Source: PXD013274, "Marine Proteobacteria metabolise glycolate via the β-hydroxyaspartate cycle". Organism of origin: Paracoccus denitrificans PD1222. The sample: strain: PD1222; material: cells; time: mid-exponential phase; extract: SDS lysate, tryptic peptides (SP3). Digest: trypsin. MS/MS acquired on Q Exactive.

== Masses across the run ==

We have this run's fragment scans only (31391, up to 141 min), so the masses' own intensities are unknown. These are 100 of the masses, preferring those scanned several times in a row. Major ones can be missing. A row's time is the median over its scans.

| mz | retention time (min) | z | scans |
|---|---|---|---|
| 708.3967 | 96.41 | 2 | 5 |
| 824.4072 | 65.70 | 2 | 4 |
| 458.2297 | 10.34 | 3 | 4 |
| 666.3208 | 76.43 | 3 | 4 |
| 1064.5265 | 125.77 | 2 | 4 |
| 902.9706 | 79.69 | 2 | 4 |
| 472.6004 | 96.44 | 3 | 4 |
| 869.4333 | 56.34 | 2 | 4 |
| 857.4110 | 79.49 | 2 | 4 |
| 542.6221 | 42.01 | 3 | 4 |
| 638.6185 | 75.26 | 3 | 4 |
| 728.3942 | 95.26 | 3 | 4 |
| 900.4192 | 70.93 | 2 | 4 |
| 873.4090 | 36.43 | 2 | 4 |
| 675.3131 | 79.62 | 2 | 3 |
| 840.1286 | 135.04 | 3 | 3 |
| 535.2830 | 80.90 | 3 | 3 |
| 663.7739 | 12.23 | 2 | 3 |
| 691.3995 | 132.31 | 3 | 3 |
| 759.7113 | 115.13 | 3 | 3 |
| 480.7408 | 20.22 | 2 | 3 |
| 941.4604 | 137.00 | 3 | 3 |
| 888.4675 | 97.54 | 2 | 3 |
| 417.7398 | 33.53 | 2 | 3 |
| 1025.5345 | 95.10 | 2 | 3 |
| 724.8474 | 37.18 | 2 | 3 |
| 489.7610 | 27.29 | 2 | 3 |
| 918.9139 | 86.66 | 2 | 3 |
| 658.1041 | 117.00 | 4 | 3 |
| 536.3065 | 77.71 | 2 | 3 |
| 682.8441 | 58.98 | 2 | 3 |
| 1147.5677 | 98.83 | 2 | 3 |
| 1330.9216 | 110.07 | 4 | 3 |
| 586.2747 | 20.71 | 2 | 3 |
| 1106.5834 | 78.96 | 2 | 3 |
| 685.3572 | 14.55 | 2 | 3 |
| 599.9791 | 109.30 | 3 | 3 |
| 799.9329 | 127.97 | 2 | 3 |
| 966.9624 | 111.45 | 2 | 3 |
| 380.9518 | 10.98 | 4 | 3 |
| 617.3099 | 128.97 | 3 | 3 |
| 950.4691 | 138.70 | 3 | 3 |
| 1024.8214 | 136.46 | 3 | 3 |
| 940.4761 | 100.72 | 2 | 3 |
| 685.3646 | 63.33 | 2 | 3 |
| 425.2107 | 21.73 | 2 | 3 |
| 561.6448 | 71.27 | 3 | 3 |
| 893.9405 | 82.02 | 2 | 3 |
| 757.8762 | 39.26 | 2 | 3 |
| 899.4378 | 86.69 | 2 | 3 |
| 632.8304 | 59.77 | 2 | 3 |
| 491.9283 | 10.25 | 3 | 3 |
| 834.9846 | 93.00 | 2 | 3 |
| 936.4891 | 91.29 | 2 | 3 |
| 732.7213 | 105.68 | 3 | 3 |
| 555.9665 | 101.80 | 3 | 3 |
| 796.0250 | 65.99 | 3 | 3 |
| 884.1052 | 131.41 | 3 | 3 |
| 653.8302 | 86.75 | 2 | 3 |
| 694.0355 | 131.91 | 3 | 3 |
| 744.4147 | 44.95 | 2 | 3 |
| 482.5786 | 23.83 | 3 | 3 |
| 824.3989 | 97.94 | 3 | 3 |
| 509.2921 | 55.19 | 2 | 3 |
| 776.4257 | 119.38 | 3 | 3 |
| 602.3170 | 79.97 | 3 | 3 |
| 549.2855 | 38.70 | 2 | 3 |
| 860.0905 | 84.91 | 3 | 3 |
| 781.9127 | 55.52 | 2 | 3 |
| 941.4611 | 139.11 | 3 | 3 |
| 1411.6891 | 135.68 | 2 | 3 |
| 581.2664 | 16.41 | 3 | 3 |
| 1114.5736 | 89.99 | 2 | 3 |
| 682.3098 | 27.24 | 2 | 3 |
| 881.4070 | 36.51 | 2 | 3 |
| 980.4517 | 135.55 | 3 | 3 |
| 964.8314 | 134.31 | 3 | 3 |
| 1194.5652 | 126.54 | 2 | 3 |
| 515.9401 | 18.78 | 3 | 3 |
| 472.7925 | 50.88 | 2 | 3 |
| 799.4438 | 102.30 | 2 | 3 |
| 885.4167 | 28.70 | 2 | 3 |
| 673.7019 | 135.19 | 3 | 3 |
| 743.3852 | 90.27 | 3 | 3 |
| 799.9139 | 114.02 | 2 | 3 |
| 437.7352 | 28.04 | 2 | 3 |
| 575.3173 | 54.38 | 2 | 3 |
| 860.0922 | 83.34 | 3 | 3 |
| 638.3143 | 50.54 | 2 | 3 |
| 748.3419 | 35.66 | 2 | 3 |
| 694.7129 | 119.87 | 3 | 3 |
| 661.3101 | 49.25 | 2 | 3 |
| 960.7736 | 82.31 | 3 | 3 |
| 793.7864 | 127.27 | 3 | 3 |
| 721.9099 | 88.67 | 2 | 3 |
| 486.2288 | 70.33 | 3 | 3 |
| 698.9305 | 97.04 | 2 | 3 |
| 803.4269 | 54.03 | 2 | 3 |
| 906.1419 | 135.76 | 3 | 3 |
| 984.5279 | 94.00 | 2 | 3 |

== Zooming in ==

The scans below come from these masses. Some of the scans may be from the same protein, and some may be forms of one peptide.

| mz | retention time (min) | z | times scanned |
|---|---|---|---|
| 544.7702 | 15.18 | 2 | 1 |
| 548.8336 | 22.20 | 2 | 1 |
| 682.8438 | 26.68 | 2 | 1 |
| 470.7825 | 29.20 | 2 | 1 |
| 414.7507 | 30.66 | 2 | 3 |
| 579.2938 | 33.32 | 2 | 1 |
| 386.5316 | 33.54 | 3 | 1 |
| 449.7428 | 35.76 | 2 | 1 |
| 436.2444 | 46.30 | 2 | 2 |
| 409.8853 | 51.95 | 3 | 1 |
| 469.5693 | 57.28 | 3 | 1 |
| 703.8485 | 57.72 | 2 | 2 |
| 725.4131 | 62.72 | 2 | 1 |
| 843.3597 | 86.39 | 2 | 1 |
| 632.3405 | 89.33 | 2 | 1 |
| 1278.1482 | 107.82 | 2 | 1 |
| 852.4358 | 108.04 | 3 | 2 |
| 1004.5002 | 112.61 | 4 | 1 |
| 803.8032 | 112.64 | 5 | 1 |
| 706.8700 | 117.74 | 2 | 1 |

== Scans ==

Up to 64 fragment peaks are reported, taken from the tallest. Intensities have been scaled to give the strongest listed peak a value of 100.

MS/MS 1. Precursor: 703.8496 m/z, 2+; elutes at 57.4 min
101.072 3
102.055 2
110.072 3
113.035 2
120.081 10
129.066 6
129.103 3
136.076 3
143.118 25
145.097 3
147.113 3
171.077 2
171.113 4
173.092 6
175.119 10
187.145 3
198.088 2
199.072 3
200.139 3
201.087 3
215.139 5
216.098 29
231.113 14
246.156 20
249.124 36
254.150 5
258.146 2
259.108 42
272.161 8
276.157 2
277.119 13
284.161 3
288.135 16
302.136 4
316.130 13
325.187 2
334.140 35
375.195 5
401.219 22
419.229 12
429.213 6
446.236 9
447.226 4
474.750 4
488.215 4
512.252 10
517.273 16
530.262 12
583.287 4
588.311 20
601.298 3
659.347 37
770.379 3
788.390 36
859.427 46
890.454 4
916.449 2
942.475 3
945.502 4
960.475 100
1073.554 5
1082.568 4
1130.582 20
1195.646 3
Peptide: EFGITAEAAAAEAR
Conf.: firm, 99%
Fragment matches: 102.055 = a1, 120.081 = F immonium, 143.118 = internal-GI-CO, 145.097 = internal-TA-CO, 171.113 = internal-GI, 173.092 = internal-TA, 175.119 = y1, 187.145 = internal-IT-CO, 201.087 = internal-AE, 215.139 = internal-IT, 246.156 = y2, 249.124 = a2, 254.150 = internal-GIT-H2O, 259.108 = b2-H2O, 272.161 = internal-GIT, 277.119 = b2, 302.136 = internal-TAE, 316.130 = b3-H2O, 334.140 = b3, 375.195 = y3, 419.229 = a4, 429.213 = b4-H2O, 446.236 = y4, 447.226 = b4, 517.273 = y5, 530.262 = b5-H2O, 588.311 = y6, 601.298 = b6-H2O, 659.347 = y7, 770.379 = y8-H2O, 788.390 = y8, 859.427 = y9, 960.475 = y10, 1073.554 = y11, 1130.582 = y12

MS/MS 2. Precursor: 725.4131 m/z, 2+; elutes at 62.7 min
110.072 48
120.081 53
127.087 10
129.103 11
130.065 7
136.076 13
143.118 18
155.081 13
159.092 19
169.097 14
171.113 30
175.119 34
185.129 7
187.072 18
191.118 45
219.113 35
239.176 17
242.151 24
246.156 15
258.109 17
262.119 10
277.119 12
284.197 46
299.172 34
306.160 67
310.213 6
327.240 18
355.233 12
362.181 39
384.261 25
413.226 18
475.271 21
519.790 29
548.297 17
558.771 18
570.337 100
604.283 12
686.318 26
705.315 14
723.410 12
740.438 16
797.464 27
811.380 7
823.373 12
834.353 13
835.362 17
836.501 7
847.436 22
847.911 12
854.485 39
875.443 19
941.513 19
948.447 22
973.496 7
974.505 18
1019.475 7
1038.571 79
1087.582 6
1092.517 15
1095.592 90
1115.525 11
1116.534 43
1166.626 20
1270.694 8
Peptide: IGLAGPSGGGIPQVAR
Conf.: firm, 99%
Fragment matches: 127.087 = internal-GP-CO, 143.118 = a2, 155.081 = internal-GP, 171.113 = b2, 175.119 = y1, 185.129 = internal-LA, 242.151 = internal-GLA, 246.156 = y2, 284.197 = b3, 299.172 = internal-QVA, 327.240 = a4, 355.233 = b4, 519.790 = y11++, 548.297 = y12++, 570.337 = y5, 723.410 = y7-NH3, 740.438 = y7, 797.464 = y8, 854.485 = y9, 941.513 = y10, 1038.571 = y11, 1087.582 = b13-H2O, 1095.592 = y12, 1166.626 = y13

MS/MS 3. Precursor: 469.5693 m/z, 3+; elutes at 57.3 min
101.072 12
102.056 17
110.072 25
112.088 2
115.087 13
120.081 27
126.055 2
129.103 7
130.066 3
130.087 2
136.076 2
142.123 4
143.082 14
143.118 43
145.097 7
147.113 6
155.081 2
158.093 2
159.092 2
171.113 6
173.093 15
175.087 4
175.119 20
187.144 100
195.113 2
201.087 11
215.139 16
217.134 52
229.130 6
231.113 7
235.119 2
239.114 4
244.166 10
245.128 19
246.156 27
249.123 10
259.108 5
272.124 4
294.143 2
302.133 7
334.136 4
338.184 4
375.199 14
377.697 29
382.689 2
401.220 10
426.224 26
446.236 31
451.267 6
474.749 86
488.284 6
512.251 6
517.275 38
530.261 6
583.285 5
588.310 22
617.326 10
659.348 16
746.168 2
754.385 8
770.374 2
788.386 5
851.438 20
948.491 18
The same neutral mass as scan 1, at another charge and at about the same time. The peaks in common include scan 1's y1, y2, y3, y4, y5, y6, y7 and y8.
Peptide: EFGITAEAAAAEAR
Conf.: firm, 99%
Fragment matches: 102.056 = a1, 112.088 = R-NH3 immonium, 120.081 = F immonium, 158.093 = y1-NH3, 175.119 = y1, 229.130 = y2-NH3, 246.156 = y2, 249.123 = a2, 259.108 = b2-H2O, 272.124 = internal-AEA, 302.133 = internal-TAE, 334.136 = b3, 375.199 = y3, 446.236 = y4, 517.275 = y5, 530.261 = b5-H2O, 588.310 = y6, 659.348 = y7, 770.374 = y8-H2O, 788.386 = y8
Likely co-fragmented peptide: TLPFPPHEEIAR/3 at m/z 469.59, with 215.139 = b2, 488.284 = y4, 617.326 = y5, 754.385 = y6, 851.438 = y7, 948.491 = y8

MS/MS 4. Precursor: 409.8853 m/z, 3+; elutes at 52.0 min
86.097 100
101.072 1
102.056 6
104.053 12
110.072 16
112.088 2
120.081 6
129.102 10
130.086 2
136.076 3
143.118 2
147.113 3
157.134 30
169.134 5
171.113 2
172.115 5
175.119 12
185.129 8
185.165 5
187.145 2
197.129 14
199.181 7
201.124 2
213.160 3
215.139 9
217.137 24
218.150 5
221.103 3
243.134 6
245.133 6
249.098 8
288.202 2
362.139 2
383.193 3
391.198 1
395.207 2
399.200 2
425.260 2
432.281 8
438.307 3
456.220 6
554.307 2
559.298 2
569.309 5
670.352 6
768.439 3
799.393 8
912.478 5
Peptide: ALMLETLGHDK
Conf.: firm, 99%
Fragment matches: 86.097 = L/I immonium, 102.056 = E immonium, 104.053 = M immonium, 110.072 = H immonium, 129.102 = y1-H2O, 130.086 = y1-NH3, 143.118 = internal-LG-CO, 147.113 = y1, 157.134 = a2, 171.113 = internal-LG, 185.129 = b2, 187.145 = internal-TL-CO, 197.129 = internal-TL-H2O, 215.139 = internal-TL, 217.137 = internal-LM-CO, 243.134 = internal-LE, 245.133 = internal-LM, 391.198 = y7-H2O++, 399.200 = y3, 456.220 = y4, 569.309 = y5, 670.352 = y6, 799.393 = y7, 912.478 = y8

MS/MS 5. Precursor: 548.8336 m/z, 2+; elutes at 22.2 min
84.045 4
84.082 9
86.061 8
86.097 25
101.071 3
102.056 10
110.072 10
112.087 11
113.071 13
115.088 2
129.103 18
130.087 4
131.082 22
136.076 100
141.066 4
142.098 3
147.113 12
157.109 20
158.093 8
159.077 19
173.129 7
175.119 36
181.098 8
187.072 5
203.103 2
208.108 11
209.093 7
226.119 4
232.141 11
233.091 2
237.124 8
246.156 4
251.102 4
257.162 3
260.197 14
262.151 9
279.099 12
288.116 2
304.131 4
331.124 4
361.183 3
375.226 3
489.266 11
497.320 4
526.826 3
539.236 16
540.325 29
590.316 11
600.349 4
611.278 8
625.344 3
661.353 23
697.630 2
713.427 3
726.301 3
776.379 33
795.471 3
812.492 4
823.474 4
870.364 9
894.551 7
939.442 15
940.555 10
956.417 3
Peptide: RQVLPAGTVR
Conf.: firm, 99%
Fragment matches: 84.045 = Q-NH3 immonium, 86.097 = L/I immonium, 101.071 = Q immonium, 112.087 = R-NH3 immonium, 157.109 = y1-H2O, 158.093 = y1-NH3, 175.119 = y1, 257.162 = y2-NH3, 497.320 = b4, 540.325 = precursor-NH3++, 600.349 = y6, 713.427 = y7, 795.471 = y8-NH3, 812.492 = y8, 823.474 = b8, 940.555 = y9

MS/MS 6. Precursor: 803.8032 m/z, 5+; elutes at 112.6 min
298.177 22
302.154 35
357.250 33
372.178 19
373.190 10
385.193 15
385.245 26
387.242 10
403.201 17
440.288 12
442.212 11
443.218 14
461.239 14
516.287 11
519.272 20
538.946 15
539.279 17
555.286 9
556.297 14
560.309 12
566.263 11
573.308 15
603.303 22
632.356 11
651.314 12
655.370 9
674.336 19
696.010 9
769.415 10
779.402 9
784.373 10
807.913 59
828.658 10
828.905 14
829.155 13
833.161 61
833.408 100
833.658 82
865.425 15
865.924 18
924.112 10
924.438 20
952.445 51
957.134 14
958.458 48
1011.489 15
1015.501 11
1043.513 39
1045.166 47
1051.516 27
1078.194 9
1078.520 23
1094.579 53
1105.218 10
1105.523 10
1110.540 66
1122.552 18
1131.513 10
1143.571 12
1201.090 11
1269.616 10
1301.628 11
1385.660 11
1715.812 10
Peptide: LSALMGLPVTYVMTHDSIGLGEDGPTHQPVEHLAIC[+57.0215]R
Conf.: firm, 99%
Fragment matches: 298.177 = internal-PVT, 302.154 = internal-LMG, 357.250 = a4, 373.190 = internal-ALMG, 385.245 = b4, 403.201 = internal-SALM, 461.239 = internal-PVTY, 516.287 = b5, 519.272 = y4, 538.946 = y14+++, 539.279 = y9-NH3++, 560.309 = internal-PVTYV, 573.308 = b6, 603.303 = y10-NH3++, 632.356 = y5, 696.010 = y19+++, 769.415 = y6, 779.402 = y13++, 924.112 = y25+++, 924.438 = y25+++ isotope, 957.134 = y26+++, 958.458 = y17++, 1011.489 = y27+++, 1043.513 = y19++, 1045.166 = y28+++, 1078.194 = y29+++, 1078.520 = y29+++ isotope, 1094.579 = y9, 1110.540 = y30+++, 1143.571 = b22++, 1201.090 = b23++, 1269.616 = y23++, 1385.660 = y25++
Likely co-fragmented peptide: LEELAVFMAGWQGR/2 at m/z 803.91, with 372.178 = b3, 556.297 = b5, 655.370 = b6, 674.336 = y6, 952.445 = y8, 1051.516 = y9, 1122.552 = y10

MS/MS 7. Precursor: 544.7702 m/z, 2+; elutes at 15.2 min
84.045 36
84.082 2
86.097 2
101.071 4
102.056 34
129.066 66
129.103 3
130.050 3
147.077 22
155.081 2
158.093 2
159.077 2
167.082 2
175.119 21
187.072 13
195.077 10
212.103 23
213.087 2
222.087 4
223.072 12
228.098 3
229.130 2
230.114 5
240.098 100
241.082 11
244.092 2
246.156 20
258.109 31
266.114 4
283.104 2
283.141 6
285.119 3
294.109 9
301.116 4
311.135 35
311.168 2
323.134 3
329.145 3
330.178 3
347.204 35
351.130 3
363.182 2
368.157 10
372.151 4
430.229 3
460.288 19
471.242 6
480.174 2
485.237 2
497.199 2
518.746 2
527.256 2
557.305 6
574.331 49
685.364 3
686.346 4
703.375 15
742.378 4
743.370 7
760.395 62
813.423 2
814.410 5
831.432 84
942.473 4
Peptide: EQAGENLTAR
Conf.: firm, 99%
Fragment matches: 84.045 = E-H2O immonium, 86.097 = L/I immonium, 101.071 = Q immonium, 102.056 = a1, 129.066 = internal-AG, 158.093 = y1-NH3, 159.077 = internal-GE-CO, 175.119 = y1, 187.072 = internal-GE, 229.130 = y2-NH3, 230.114 = a2, 240.098 = b2-H2O, 241.082 = b2-NH3, 244.092 = internal-EN, 246.156 = y2, 258.109 = b2, 283.104 = internal-GEN-H2O, 301.116 = internal-GEN, 311.135 = b3-H2O, 329.145 = b3, 330.178 = y3-NH3, 347.204 = y3, 368.157 = b4-H2O, 372.151 = internal-AGEN, 460.288 = y4, 471.242 = y9-H2O++, 497.199 = b5-H2O, 557.305 = y5-NH3, 574.331 = y5, 685.364 = y6-H2O, 686.346 = y6-NH3, 703.375 = y6, 742.378 = y7-H2O, 743.370 = y7-NH3, 760.395 = y7, 813.423 = y8-H2O, 814.410 = y8-NH3, 831.432 = y8, 942.473 = y9-NH3

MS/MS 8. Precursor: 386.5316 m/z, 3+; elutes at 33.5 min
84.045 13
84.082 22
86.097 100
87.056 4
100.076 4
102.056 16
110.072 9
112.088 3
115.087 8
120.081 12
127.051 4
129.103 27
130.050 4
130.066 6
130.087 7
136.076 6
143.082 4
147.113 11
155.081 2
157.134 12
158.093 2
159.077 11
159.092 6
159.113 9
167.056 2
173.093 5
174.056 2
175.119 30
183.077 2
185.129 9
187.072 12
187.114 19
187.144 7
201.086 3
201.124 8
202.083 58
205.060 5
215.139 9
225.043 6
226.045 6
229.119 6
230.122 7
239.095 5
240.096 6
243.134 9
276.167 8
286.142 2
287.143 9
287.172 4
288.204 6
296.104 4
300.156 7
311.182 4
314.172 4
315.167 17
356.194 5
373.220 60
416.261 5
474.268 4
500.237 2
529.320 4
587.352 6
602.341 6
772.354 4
Peptide: DALEAEGVPTR
Conf.: firm, 99%
Fragment matches: 84.045 = E-H2O immonium, 86.097 = L/I immonium, 102.056 = E immonium, 112.088 = R-NH3 immonium, 158.093 = y1-NH3, 159.077 = a2, 175.119 = y1, 187.072 = b2, 187.114 = y3++, 276.167 = y2, 286.142 = internal-EGV, 300.156 = b3, 314.172 = internal-ALE, 356.194 = y3-NH3, 373.220 = y3, 500.237 = b5

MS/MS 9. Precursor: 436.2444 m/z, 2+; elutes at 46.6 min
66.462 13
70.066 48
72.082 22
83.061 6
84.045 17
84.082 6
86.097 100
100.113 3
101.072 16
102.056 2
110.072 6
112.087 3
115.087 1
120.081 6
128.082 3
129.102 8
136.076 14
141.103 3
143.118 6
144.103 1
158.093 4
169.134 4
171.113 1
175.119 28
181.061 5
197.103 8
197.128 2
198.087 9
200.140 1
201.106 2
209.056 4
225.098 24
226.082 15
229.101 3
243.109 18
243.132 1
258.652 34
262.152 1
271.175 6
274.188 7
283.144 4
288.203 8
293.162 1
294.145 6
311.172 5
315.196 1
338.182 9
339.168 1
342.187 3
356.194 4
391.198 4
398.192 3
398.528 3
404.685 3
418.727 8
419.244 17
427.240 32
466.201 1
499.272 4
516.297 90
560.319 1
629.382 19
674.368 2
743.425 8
Peptide: QNLPMLR
Conf.: firm, 99%
Fragment matches: 70.066 = P immonium, 84.045 = Q-NH3 immonium, 86.097 = L/I immonium, 101.072 = a1, 112.087 = R-NH3 immonium, 158.093 = y1-NH3, 175.119 = y1, 201.106 = internal-PM-CO, 225.098 = b2-H2O, 226.082 = b2-NH3, 229.101 = internal-PM, 243.109 = b2, 258.652 = y4++, 271.175 = y2-NH3, 288.203 = y2, 315.196 = y5++, 338.182 = b3-H2O, 339.168 = b3-NH3, 342.187 = internal-LPM, 356.194 = b3, 419.244 = y3, 427.240 = precursor-H2O++, 499.272 = y4-NH3, 516.297 = y4, 629.382 = y5, 743.425 = y6

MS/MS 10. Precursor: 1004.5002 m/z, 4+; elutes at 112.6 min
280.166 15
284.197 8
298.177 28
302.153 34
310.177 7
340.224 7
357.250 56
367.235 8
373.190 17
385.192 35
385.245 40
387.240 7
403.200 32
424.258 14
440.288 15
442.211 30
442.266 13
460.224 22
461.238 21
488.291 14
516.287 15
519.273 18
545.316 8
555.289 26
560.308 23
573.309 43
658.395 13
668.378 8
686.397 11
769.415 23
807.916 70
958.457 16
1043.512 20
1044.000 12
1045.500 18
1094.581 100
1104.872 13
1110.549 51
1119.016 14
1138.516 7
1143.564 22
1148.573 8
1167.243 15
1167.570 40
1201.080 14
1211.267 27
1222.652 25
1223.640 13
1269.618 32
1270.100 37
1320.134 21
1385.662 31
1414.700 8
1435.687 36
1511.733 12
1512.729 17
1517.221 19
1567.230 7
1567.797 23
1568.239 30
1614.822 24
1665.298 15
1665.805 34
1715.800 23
The same neutral mass as scan 6, at another charge and at about the same time. Recurring here: that scan's y4, y6, y9, y17++, y19++, y23++, y25++ and y30+++.
Peptide: LSALMGLPVTYVMTHDSIGLGEDGPTHQPVEHLAIC[+57.0215]R
Conf.: good, 90%
Fragment matches: 280.166 = internal-PVT-H2O, 284.197 = internal-IGL, 298.177 = internal-PVT, 302.153 = internal-LMG, 357.250 = a4, 367.235 = b4-H2O, 373.190 = internal-ALMG, 385.245 = b4, 403.200 = internal-SALM, 461.238 = internal-PVTY, 488.291 = a5, 516.287 = b5, 519.273 = y4, 545.316 = a6, 555.289 = b6-H2O, 560.308 = internal-PVTYV, 573.309 = b6, 658.395 = a7, 668.378 = b7-H2O, 686.397 = b7, 769.415 = y6, 807.916 = b15++, 958.457 = y17++, 1043.512 = y19++, 1094.581 = y9, 1110.549 = y30+++, 1143.564 = b22++, 1167.243 = y32+++, 1167.570 = y32+++ isotope, 1201.080 = b23++, 1222.652 = y10, 1269.618 = y23++, 1320.134 = y24++, 1385.662 = y25++, 1567.230 = y28++, 1614.822 = b15, 1665.298 = y30++, 1665.805 = y30++ isotope

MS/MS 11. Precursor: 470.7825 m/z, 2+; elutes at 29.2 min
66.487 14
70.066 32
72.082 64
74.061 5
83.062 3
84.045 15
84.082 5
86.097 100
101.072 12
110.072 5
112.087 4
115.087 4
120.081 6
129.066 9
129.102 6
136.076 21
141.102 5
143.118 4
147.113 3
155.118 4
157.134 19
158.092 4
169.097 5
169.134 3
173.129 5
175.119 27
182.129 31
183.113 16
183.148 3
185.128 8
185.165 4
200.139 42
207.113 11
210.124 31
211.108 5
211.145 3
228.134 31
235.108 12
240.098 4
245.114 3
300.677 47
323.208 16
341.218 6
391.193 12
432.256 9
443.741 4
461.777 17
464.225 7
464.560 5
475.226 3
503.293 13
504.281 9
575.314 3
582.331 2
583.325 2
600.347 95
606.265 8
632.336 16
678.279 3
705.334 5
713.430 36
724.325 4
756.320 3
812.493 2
Relative to scan 5, this peptide measures about 156.10 Da lighter. Recurring here: scan 5's y1, y6, y7 and y8. Moved by the same mass: scan 5's b4 to 341.218 (b3 here).
Peptide: QVLPAGTVR
Conf.: firm, 99%
Fragment matches: 70.066 = P immonium, 72.082 = V immonium, 74.061 = T immonium, 84.045 = Q-NH3 immonium, 86.097 = L/I immonium, 101.072 = a1, 112.087 = R-NH3 immonium, 129.066 = internal-AG, 141.102 = internal-PA-CO, 158.092 = y1-NH3, 169.097 = internal-PA, 175.119 = y1, 183.148 = internal-LP-CO, 200.139 = a2, 210.124 = b2-H2O, 211.108 = b2-NH3, 211.145 = internal-LP, 228.134 = b2, 300.677 = y6++, 323.208 = b3-H2O, 341.218 = b3, 432.256 = y4, 461.777 = precursor-H2O++, 503.293 = y5, 582.331 = y6-H2O, 583.325 = y6-NH3, 600.347 = y6, 713.430 = y7, 812.493 = y8

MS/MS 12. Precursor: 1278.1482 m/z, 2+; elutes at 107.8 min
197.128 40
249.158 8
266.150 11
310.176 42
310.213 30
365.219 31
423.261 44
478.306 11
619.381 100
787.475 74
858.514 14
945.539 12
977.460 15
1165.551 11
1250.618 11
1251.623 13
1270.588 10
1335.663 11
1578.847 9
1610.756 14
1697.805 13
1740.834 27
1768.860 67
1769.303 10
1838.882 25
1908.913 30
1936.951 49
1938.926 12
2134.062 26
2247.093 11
Peptide: GREETSGFIGMIGFGASAPAPVLYK
Conf.: good, 90%
Fragment matches: 197.128 = internal-PV, 266.150 = internal-PAP, 310.176 = y2, 310.213 = internal-PVL, 365.219 = internal-PAPV, 423.261 = y3, 478.306 = internal-PAPVL, 619.381 = y5, 787.475 = y7, 858.514 = y8, 945.539 = y9, 977.460 = b9, 1165.551 = b11, 1578.847 = y16, 1610.756 = b16, 1697.805 = b17, 1740.834 = a18, 1768.860 = b18, 1936.951 = b20

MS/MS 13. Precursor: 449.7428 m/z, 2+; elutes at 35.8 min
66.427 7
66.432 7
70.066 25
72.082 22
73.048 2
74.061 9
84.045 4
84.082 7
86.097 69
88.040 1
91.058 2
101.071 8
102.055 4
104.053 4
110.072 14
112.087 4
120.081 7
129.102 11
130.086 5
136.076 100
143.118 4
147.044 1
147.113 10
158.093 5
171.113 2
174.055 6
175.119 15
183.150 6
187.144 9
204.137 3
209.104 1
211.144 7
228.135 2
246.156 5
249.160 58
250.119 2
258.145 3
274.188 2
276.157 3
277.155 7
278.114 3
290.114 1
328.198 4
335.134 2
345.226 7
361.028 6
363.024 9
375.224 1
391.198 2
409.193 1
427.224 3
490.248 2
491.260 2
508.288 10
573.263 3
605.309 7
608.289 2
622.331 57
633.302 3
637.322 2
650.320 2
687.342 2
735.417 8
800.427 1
Peptide: YINYGIR
Conf.: firm, 99%
Fragment matches: 86.097 = L/I immonium, 112.087 = R-NH3 immonium, 136.076 = Y immonium, 143.118 = internal-GI-CO, 158.093 = y1-NH3, 171.113 = internal-GI, 175.119 = y1, 228.135 = internal-IN, 249.160 = a2, 250.119 = internal-NY-CO, 277.155 = b2, 278.114 = internal-NY, 328.198 = y3-NH3, 335.134 = internal-NYG, 345.226 = y3, 391.198 = b3, 491.260 = y4-NH3, 508.288 = y4, 605.309 = y5-NH3, 622.331 = y5, 735.417 = y6

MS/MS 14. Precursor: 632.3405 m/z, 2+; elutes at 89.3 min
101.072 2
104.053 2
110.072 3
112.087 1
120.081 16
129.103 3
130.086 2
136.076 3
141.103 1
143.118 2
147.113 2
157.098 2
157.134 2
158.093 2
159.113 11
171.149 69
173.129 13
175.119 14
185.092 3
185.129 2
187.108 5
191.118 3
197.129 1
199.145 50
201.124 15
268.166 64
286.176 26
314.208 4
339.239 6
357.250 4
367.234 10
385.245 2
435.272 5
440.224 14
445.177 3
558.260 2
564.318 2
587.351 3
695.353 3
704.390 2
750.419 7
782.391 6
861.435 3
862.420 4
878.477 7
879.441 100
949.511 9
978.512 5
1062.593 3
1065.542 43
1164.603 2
Peptide: VVSVPSMELFR
Conf.: firm, 99%
Fragment matches: 104.053 = M immonium, 112.087 = R-NH3 immonium, 120.081 = F immonium, 157.098 = internal-PS-CO, 158.093 = y1-NH3, 159.113 = internal-VS-CO, 171.149 = a2, 175.119 = y1, 185.092 = internal-PS, 187.108 = internal-VS, 197.129 = internal-VP, 199.145 = b2, 268.166 = b3-H2O, 286.176 = b3, 357.250 = a4, 367.234 = b4-H2O, 385.245 = b4, 435.272 = y3, 440.224 = y7++, 445.177 = internal-PSME, 558.260 = internal-PSMEL, 564.318 = y4, 695.353 = y5, 782.391 = y6, 861.435 = y7-H2O, 862.420 = y7-NH3, 879.441 = y7, 978.512 = y8, 1065.542 = y9, 1164.603 = y10
Likely co-fragmented peptide: SLLAQYVELAR/2 at m/z 631.86, with 201.124 = b2, 314.208 = b3, 587.351 = y5, 750.419 = y6, 878.477 = y7, 949.511 = y8, 1062.593 = y9

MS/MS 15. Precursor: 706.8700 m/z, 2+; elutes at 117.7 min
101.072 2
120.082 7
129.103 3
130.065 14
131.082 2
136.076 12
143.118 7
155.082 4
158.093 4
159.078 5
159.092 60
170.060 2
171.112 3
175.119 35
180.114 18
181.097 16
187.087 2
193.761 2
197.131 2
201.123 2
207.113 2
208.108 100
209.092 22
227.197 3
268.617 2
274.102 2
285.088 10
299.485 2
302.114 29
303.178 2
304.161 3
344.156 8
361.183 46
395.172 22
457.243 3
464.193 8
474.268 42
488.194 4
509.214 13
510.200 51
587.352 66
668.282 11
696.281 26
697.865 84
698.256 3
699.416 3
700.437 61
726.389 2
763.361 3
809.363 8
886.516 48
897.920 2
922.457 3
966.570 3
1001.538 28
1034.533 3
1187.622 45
Peptide: QPWDWLLLGER
Conf.: firm, 99%
Fragment matches: 101.072 = a1, 143.118 = internal-LG-CO, 158.093 = y1-NH3, 159.092 = W immonium, 171.112 = internal-LG, 175.119 = y1, 208.108 = b2-H2O, 209.092 = b2-NH3, 302.114 = internal-WD, 304.161 = y2, 344.156 = y3-NH3, 361.183 = y3, 395.172 = b3-NH3, 457.243 = y4-NH3, 474.268 = y4, 488.194 = internal-WDW, 509.214 = b4-H2O, 510.200 = b4-NH3, 587.352 = y5, 696.281 = b5-NH3, 697.865 = precursor-H2O++, 700.437 = y6, 809.363 = b6-NH3, 886.516 = y7, 1001.538 = y8, 1187.622 = y9

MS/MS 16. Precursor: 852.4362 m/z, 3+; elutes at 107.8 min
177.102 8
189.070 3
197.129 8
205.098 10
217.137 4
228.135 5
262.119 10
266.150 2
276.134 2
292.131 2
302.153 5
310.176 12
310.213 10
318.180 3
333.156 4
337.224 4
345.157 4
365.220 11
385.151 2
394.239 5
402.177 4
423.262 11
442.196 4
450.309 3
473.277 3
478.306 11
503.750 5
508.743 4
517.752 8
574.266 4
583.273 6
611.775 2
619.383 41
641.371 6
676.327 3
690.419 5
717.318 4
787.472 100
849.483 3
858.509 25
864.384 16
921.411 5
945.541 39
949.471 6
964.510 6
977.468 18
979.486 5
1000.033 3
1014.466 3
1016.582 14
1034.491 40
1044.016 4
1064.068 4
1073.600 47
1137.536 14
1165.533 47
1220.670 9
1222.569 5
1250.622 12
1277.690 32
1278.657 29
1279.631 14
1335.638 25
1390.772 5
Same neutral mass as scan 12, at another charge and at about the same time. Shared peaks include that scan's b9, b11, y2, y3, y5, y7, y8 and y9.
Peptide: GREETSGFIGMIGFGASAPAPVLYK
Conf.: firm, 99%
Fragment matches: 177.102 = internal-GF-CO, 189.070 = internal-GM, 197.129 = internal-PV, 205.098 = internal-GF, 262.119 = internal-GFG, 266.150 = internal-PAP, 276.134 = internal-FGA, 292.131 = internal-SGF, 302.153 = internal-IGM, 310.176 = y2, 310.213 = internal-PVL, 318.180 = internal-GFI, 333.156 = internal-GFGA, 365.220 = internal-PAPV, 394.239 = y7++, 423.262 = y3, 473.277 = y9++, 478.306 = internal-PAPVL, 508.743 = b10-H2O++, 517.752 = b10++, 574.266 = b11-H2O++, 583.273 = b11++, 619.383 = y5, 641.371 = internal-PAPVLY, 690.419 = y6, 717.318 = b7, 787.472 = y7, 858.509 = y8, 864.384 = b8, 945.541 = y9, 949.471 = a9, 977.468 = b9, 1016.582 = y10, 1034.491 = b10, 1073.600 = y11, 1137.536 = a11, 1165.533 = b11, 1220.670 = y12, 1277.690 = y13, 1335.638 = b13, 1390.772 = y14

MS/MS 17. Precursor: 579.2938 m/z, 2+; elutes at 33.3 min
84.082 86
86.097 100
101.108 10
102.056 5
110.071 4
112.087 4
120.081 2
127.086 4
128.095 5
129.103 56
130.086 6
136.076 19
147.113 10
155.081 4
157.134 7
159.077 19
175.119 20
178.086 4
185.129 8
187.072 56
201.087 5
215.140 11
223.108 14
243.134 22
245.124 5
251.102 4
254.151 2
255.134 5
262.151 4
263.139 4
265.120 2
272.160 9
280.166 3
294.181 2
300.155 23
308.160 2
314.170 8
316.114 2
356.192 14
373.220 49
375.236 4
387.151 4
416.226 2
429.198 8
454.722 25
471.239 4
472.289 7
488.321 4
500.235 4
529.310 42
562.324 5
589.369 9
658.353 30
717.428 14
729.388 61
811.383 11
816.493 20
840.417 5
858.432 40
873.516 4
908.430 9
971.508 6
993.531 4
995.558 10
The same neutral mass as scan 8, at another charge and at about the same time. Recurring here: scan 8's b2, b3, b5, y1 and y3.
Peptide: DALEAEGVPTR
Conf.: firm, 99%
Fragment matches: 86.097 = L/I immonium, 102.056 = E immonium, 112.087 = R-NH3 immonium, 157.134 = internal-AL-CO, 159.077 = a2, 175.119 = y1, 185.129 = internal-AL, 187.072 = b2, 201.087 = internal-EA, 215.140 = internal-LE-CO, 243.134 = internal-LE, 254.151 = internal-GVP, 272.160 = a3, 300.155 = b3, 314.170 = internal-ALE, 356.192 = y3-NH3, 373.220 = y3, 387.151 = internal-EAEG, 429.198 = b4, 472.289 = y4, 500.235 = b5, 529.310 = y5, 658.353 = y6, 729.388 = y7, 840.417 = y8-H2O, 858.432 = y8, 971.508 = y9

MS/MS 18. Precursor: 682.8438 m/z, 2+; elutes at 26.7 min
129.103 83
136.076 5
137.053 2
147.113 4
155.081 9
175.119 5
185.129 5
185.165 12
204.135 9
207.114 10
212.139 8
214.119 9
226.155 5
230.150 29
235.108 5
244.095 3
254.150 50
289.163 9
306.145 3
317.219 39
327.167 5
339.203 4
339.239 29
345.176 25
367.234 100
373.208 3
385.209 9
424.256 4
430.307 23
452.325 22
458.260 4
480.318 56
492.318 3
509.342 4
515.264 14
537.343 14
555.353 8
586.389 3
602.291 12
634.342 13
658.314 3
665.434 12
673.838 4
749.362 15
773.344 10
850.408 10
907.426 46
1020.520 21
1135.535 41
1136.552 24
Peptide: TKDLGTFSPENR
Conf.: firm, 99%
Fragment matches: 175.119 = y1, 212.139 = b2-H2O, 230.150 = b2, 289.163 = y2, 306.145 = internal-GTF, 327.167 = b3-H2O, 345.176 = b3, 458.260 = b4, 515.264 = y4, 602.291 = y5, 673.838 = precursor-H2O++, 749.362 = y6, 850.408 = y7, 907.426 = y8, 1020.520 = y9, 1135.535 = y10

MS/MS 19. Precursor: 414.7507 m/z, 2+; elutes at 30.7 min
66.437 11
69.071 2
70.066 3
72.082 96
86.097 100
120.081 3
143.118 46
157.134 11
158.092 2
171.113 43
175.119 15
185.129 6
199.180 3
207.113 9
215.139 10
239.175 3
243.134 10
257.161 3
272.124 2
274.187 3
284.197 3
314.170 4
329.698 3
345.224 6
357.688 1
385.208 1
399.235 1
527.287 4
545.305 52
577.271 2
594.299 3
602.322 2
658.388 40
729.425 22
Peptide: VAIEAAVR
Conf.: firm, 99%
Fragment matches: 72.082 = V immonium, 86.097 = L/I immonium, 143.118 = a2, 157.134 = internal-AI-CO, 158.092 = y1-NH3, 171.113 = b2, 175.119 = y1, 185.129 = internal-AI, 215.139 = internal-IE-CO, 243.134 = internal-IE, 257.161 = y2-NH3, 272.124 = internal-EAA, 274.187 = y2, 284.197 = b3, 314.170 = internal-AIE, 329.698 = y6++, 345.224 = y3, 385.208 = internal-AIEA, 399.235 = y4-NH3, 545.305 = y5, 658.388 = y6, 729.425 = y7

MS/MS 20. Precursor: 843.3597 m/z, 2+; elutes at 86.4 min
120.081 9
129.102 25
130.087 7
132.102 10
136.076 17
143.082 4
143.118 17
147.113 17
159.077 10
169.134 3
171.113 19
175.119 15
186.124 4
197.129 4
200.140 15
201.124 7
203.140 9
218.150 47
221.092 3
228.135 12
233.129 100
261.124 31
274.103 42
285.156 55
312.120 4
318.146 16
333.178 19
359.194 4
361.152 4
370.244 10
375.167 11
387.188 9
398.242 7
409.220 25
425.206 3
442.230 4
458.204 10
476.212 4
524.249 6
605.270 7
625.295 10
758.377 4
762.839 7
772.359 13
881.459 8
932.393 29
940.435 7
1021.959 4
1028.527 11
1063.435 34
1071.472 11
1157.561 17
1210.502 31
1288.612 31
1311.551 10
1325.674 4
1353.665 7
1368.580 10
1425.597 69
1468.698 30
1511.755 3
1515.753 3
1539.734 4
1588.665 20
Peptide: PYGGTFMC[+57.0215]FTDYAR
Conf.: firm, 99%
Fragment matches: 120.081 = F immonium, 136.076 = Y immonium, 159.077 = internal-GT, 175.119 = y1, 221.092 = internal-YG, 233.129 = a2, 261.124 = b2, 318.146 = b3, 375.167 = b4, 409.220 = y3, 458.204 = b5-H2O, 476.212 = b5, 524.249 = y4, 605.270 = b6-H2O, 625.295 = y5, 772.359 = y6, 932.393 = y7, 1063.435 = y8, 1210.502 = y9, 1311.551 = y10, 1368.580 = y11, 1425.597 = y12, 1588.665 = y13

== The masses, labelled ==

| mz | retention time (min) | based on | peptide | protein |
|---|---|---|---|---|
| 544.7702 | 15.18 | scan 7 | EQAGENLTAR | Transketolase (A1B1I6) |
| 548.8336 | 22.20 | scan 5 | RQVLPAGTVR | Transketolase (A1B1I6) |
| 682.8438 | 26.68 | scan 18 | TKDLGTFSPENR | Transketolase (A1B1I6) |
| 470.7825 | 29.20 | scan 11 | QVLPAGTVR | Transketolase (A1B1I6) |
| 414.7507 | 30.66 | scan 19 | VAIEAAVR | Transketolase (A1B1I6) |
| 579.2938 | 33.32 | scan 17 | DALEAEGVPTR | Transketolase (A1B1I6) |
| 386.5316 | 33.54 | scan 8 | DALEAEGVPTR | Transketolase (A1B1I6) |
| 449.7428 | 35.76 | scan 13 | YINYGIR | Transketolase (A1B1I6) |
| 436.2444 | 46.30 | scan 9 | QNLPMLR | Transketolase (A1B1I6) |
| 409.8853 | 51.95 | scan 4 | ALMLETLGHDK | FAD-binding 9, siderophore-interacting domain protein (A1AZZ6) |
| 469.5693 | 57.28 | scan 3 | EFGITAEAAAAEAR | Transketolase (A1B1I6) |
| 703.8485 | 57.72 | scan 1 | EFGITAEAAAAEAR | Transketolase (A1B1I6) |
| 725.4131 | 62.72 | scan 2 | IGLAGPSGGGIPQVAR | FAD-binding 9, siderophore-interacting domain protein (A1AZZ6) |
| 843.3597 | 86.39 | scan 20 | PYGGTFMC[+57.0215]FTDYAR | Transketolase (A1B1I6) |
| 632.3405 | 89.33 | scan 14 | VVSVPSMELFR | Transketolase (A1B1I6) |
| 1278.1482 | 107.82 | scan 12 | GREETSGFIGMIGFGASAPAPVLYK | Transketolase (A1B1I6) |
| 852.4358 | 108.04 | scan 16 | GREETSGFIGMIGFGASAPAPVLYK | Transketolase (A1B1I6) |
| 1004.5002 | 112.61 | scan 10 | LSALMGLPVTYVMTHDSIGLGEDGPTHQPVEHLAIC[+57.0215]R | Transketolase (A1B1I6) |
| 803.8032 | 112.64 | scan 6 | LSALMGLPVTYVMTHDSIGLGEDGPTHQPVEHLAIC[+57.0215]R | Transketolase (A1B1I6) |
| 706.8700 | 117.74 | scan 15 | QPWDWLLLGER | Transketolase (A1B1I6) |

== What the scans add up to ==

- Scans 1, 3, 5, 6, 7, 8, 9, 10, 11, 12, 13, 14, 15, 16, 17, 18, 19 and 20: 14 peptides of Transketolase (Pden_1275, A1B1I6). These scans cover residues 393-404, 408-414, 433-446, 451-487, 525-541, 572-593 and 601-668 of its 672 residues.
- Scans 2 and 4: 2 peptides of FAD-binding 9, siderophore-interacting domain protein (Pden_0728, A1AZZ6). These scans cover residues 223-238 and 324-334 of its 345 residues.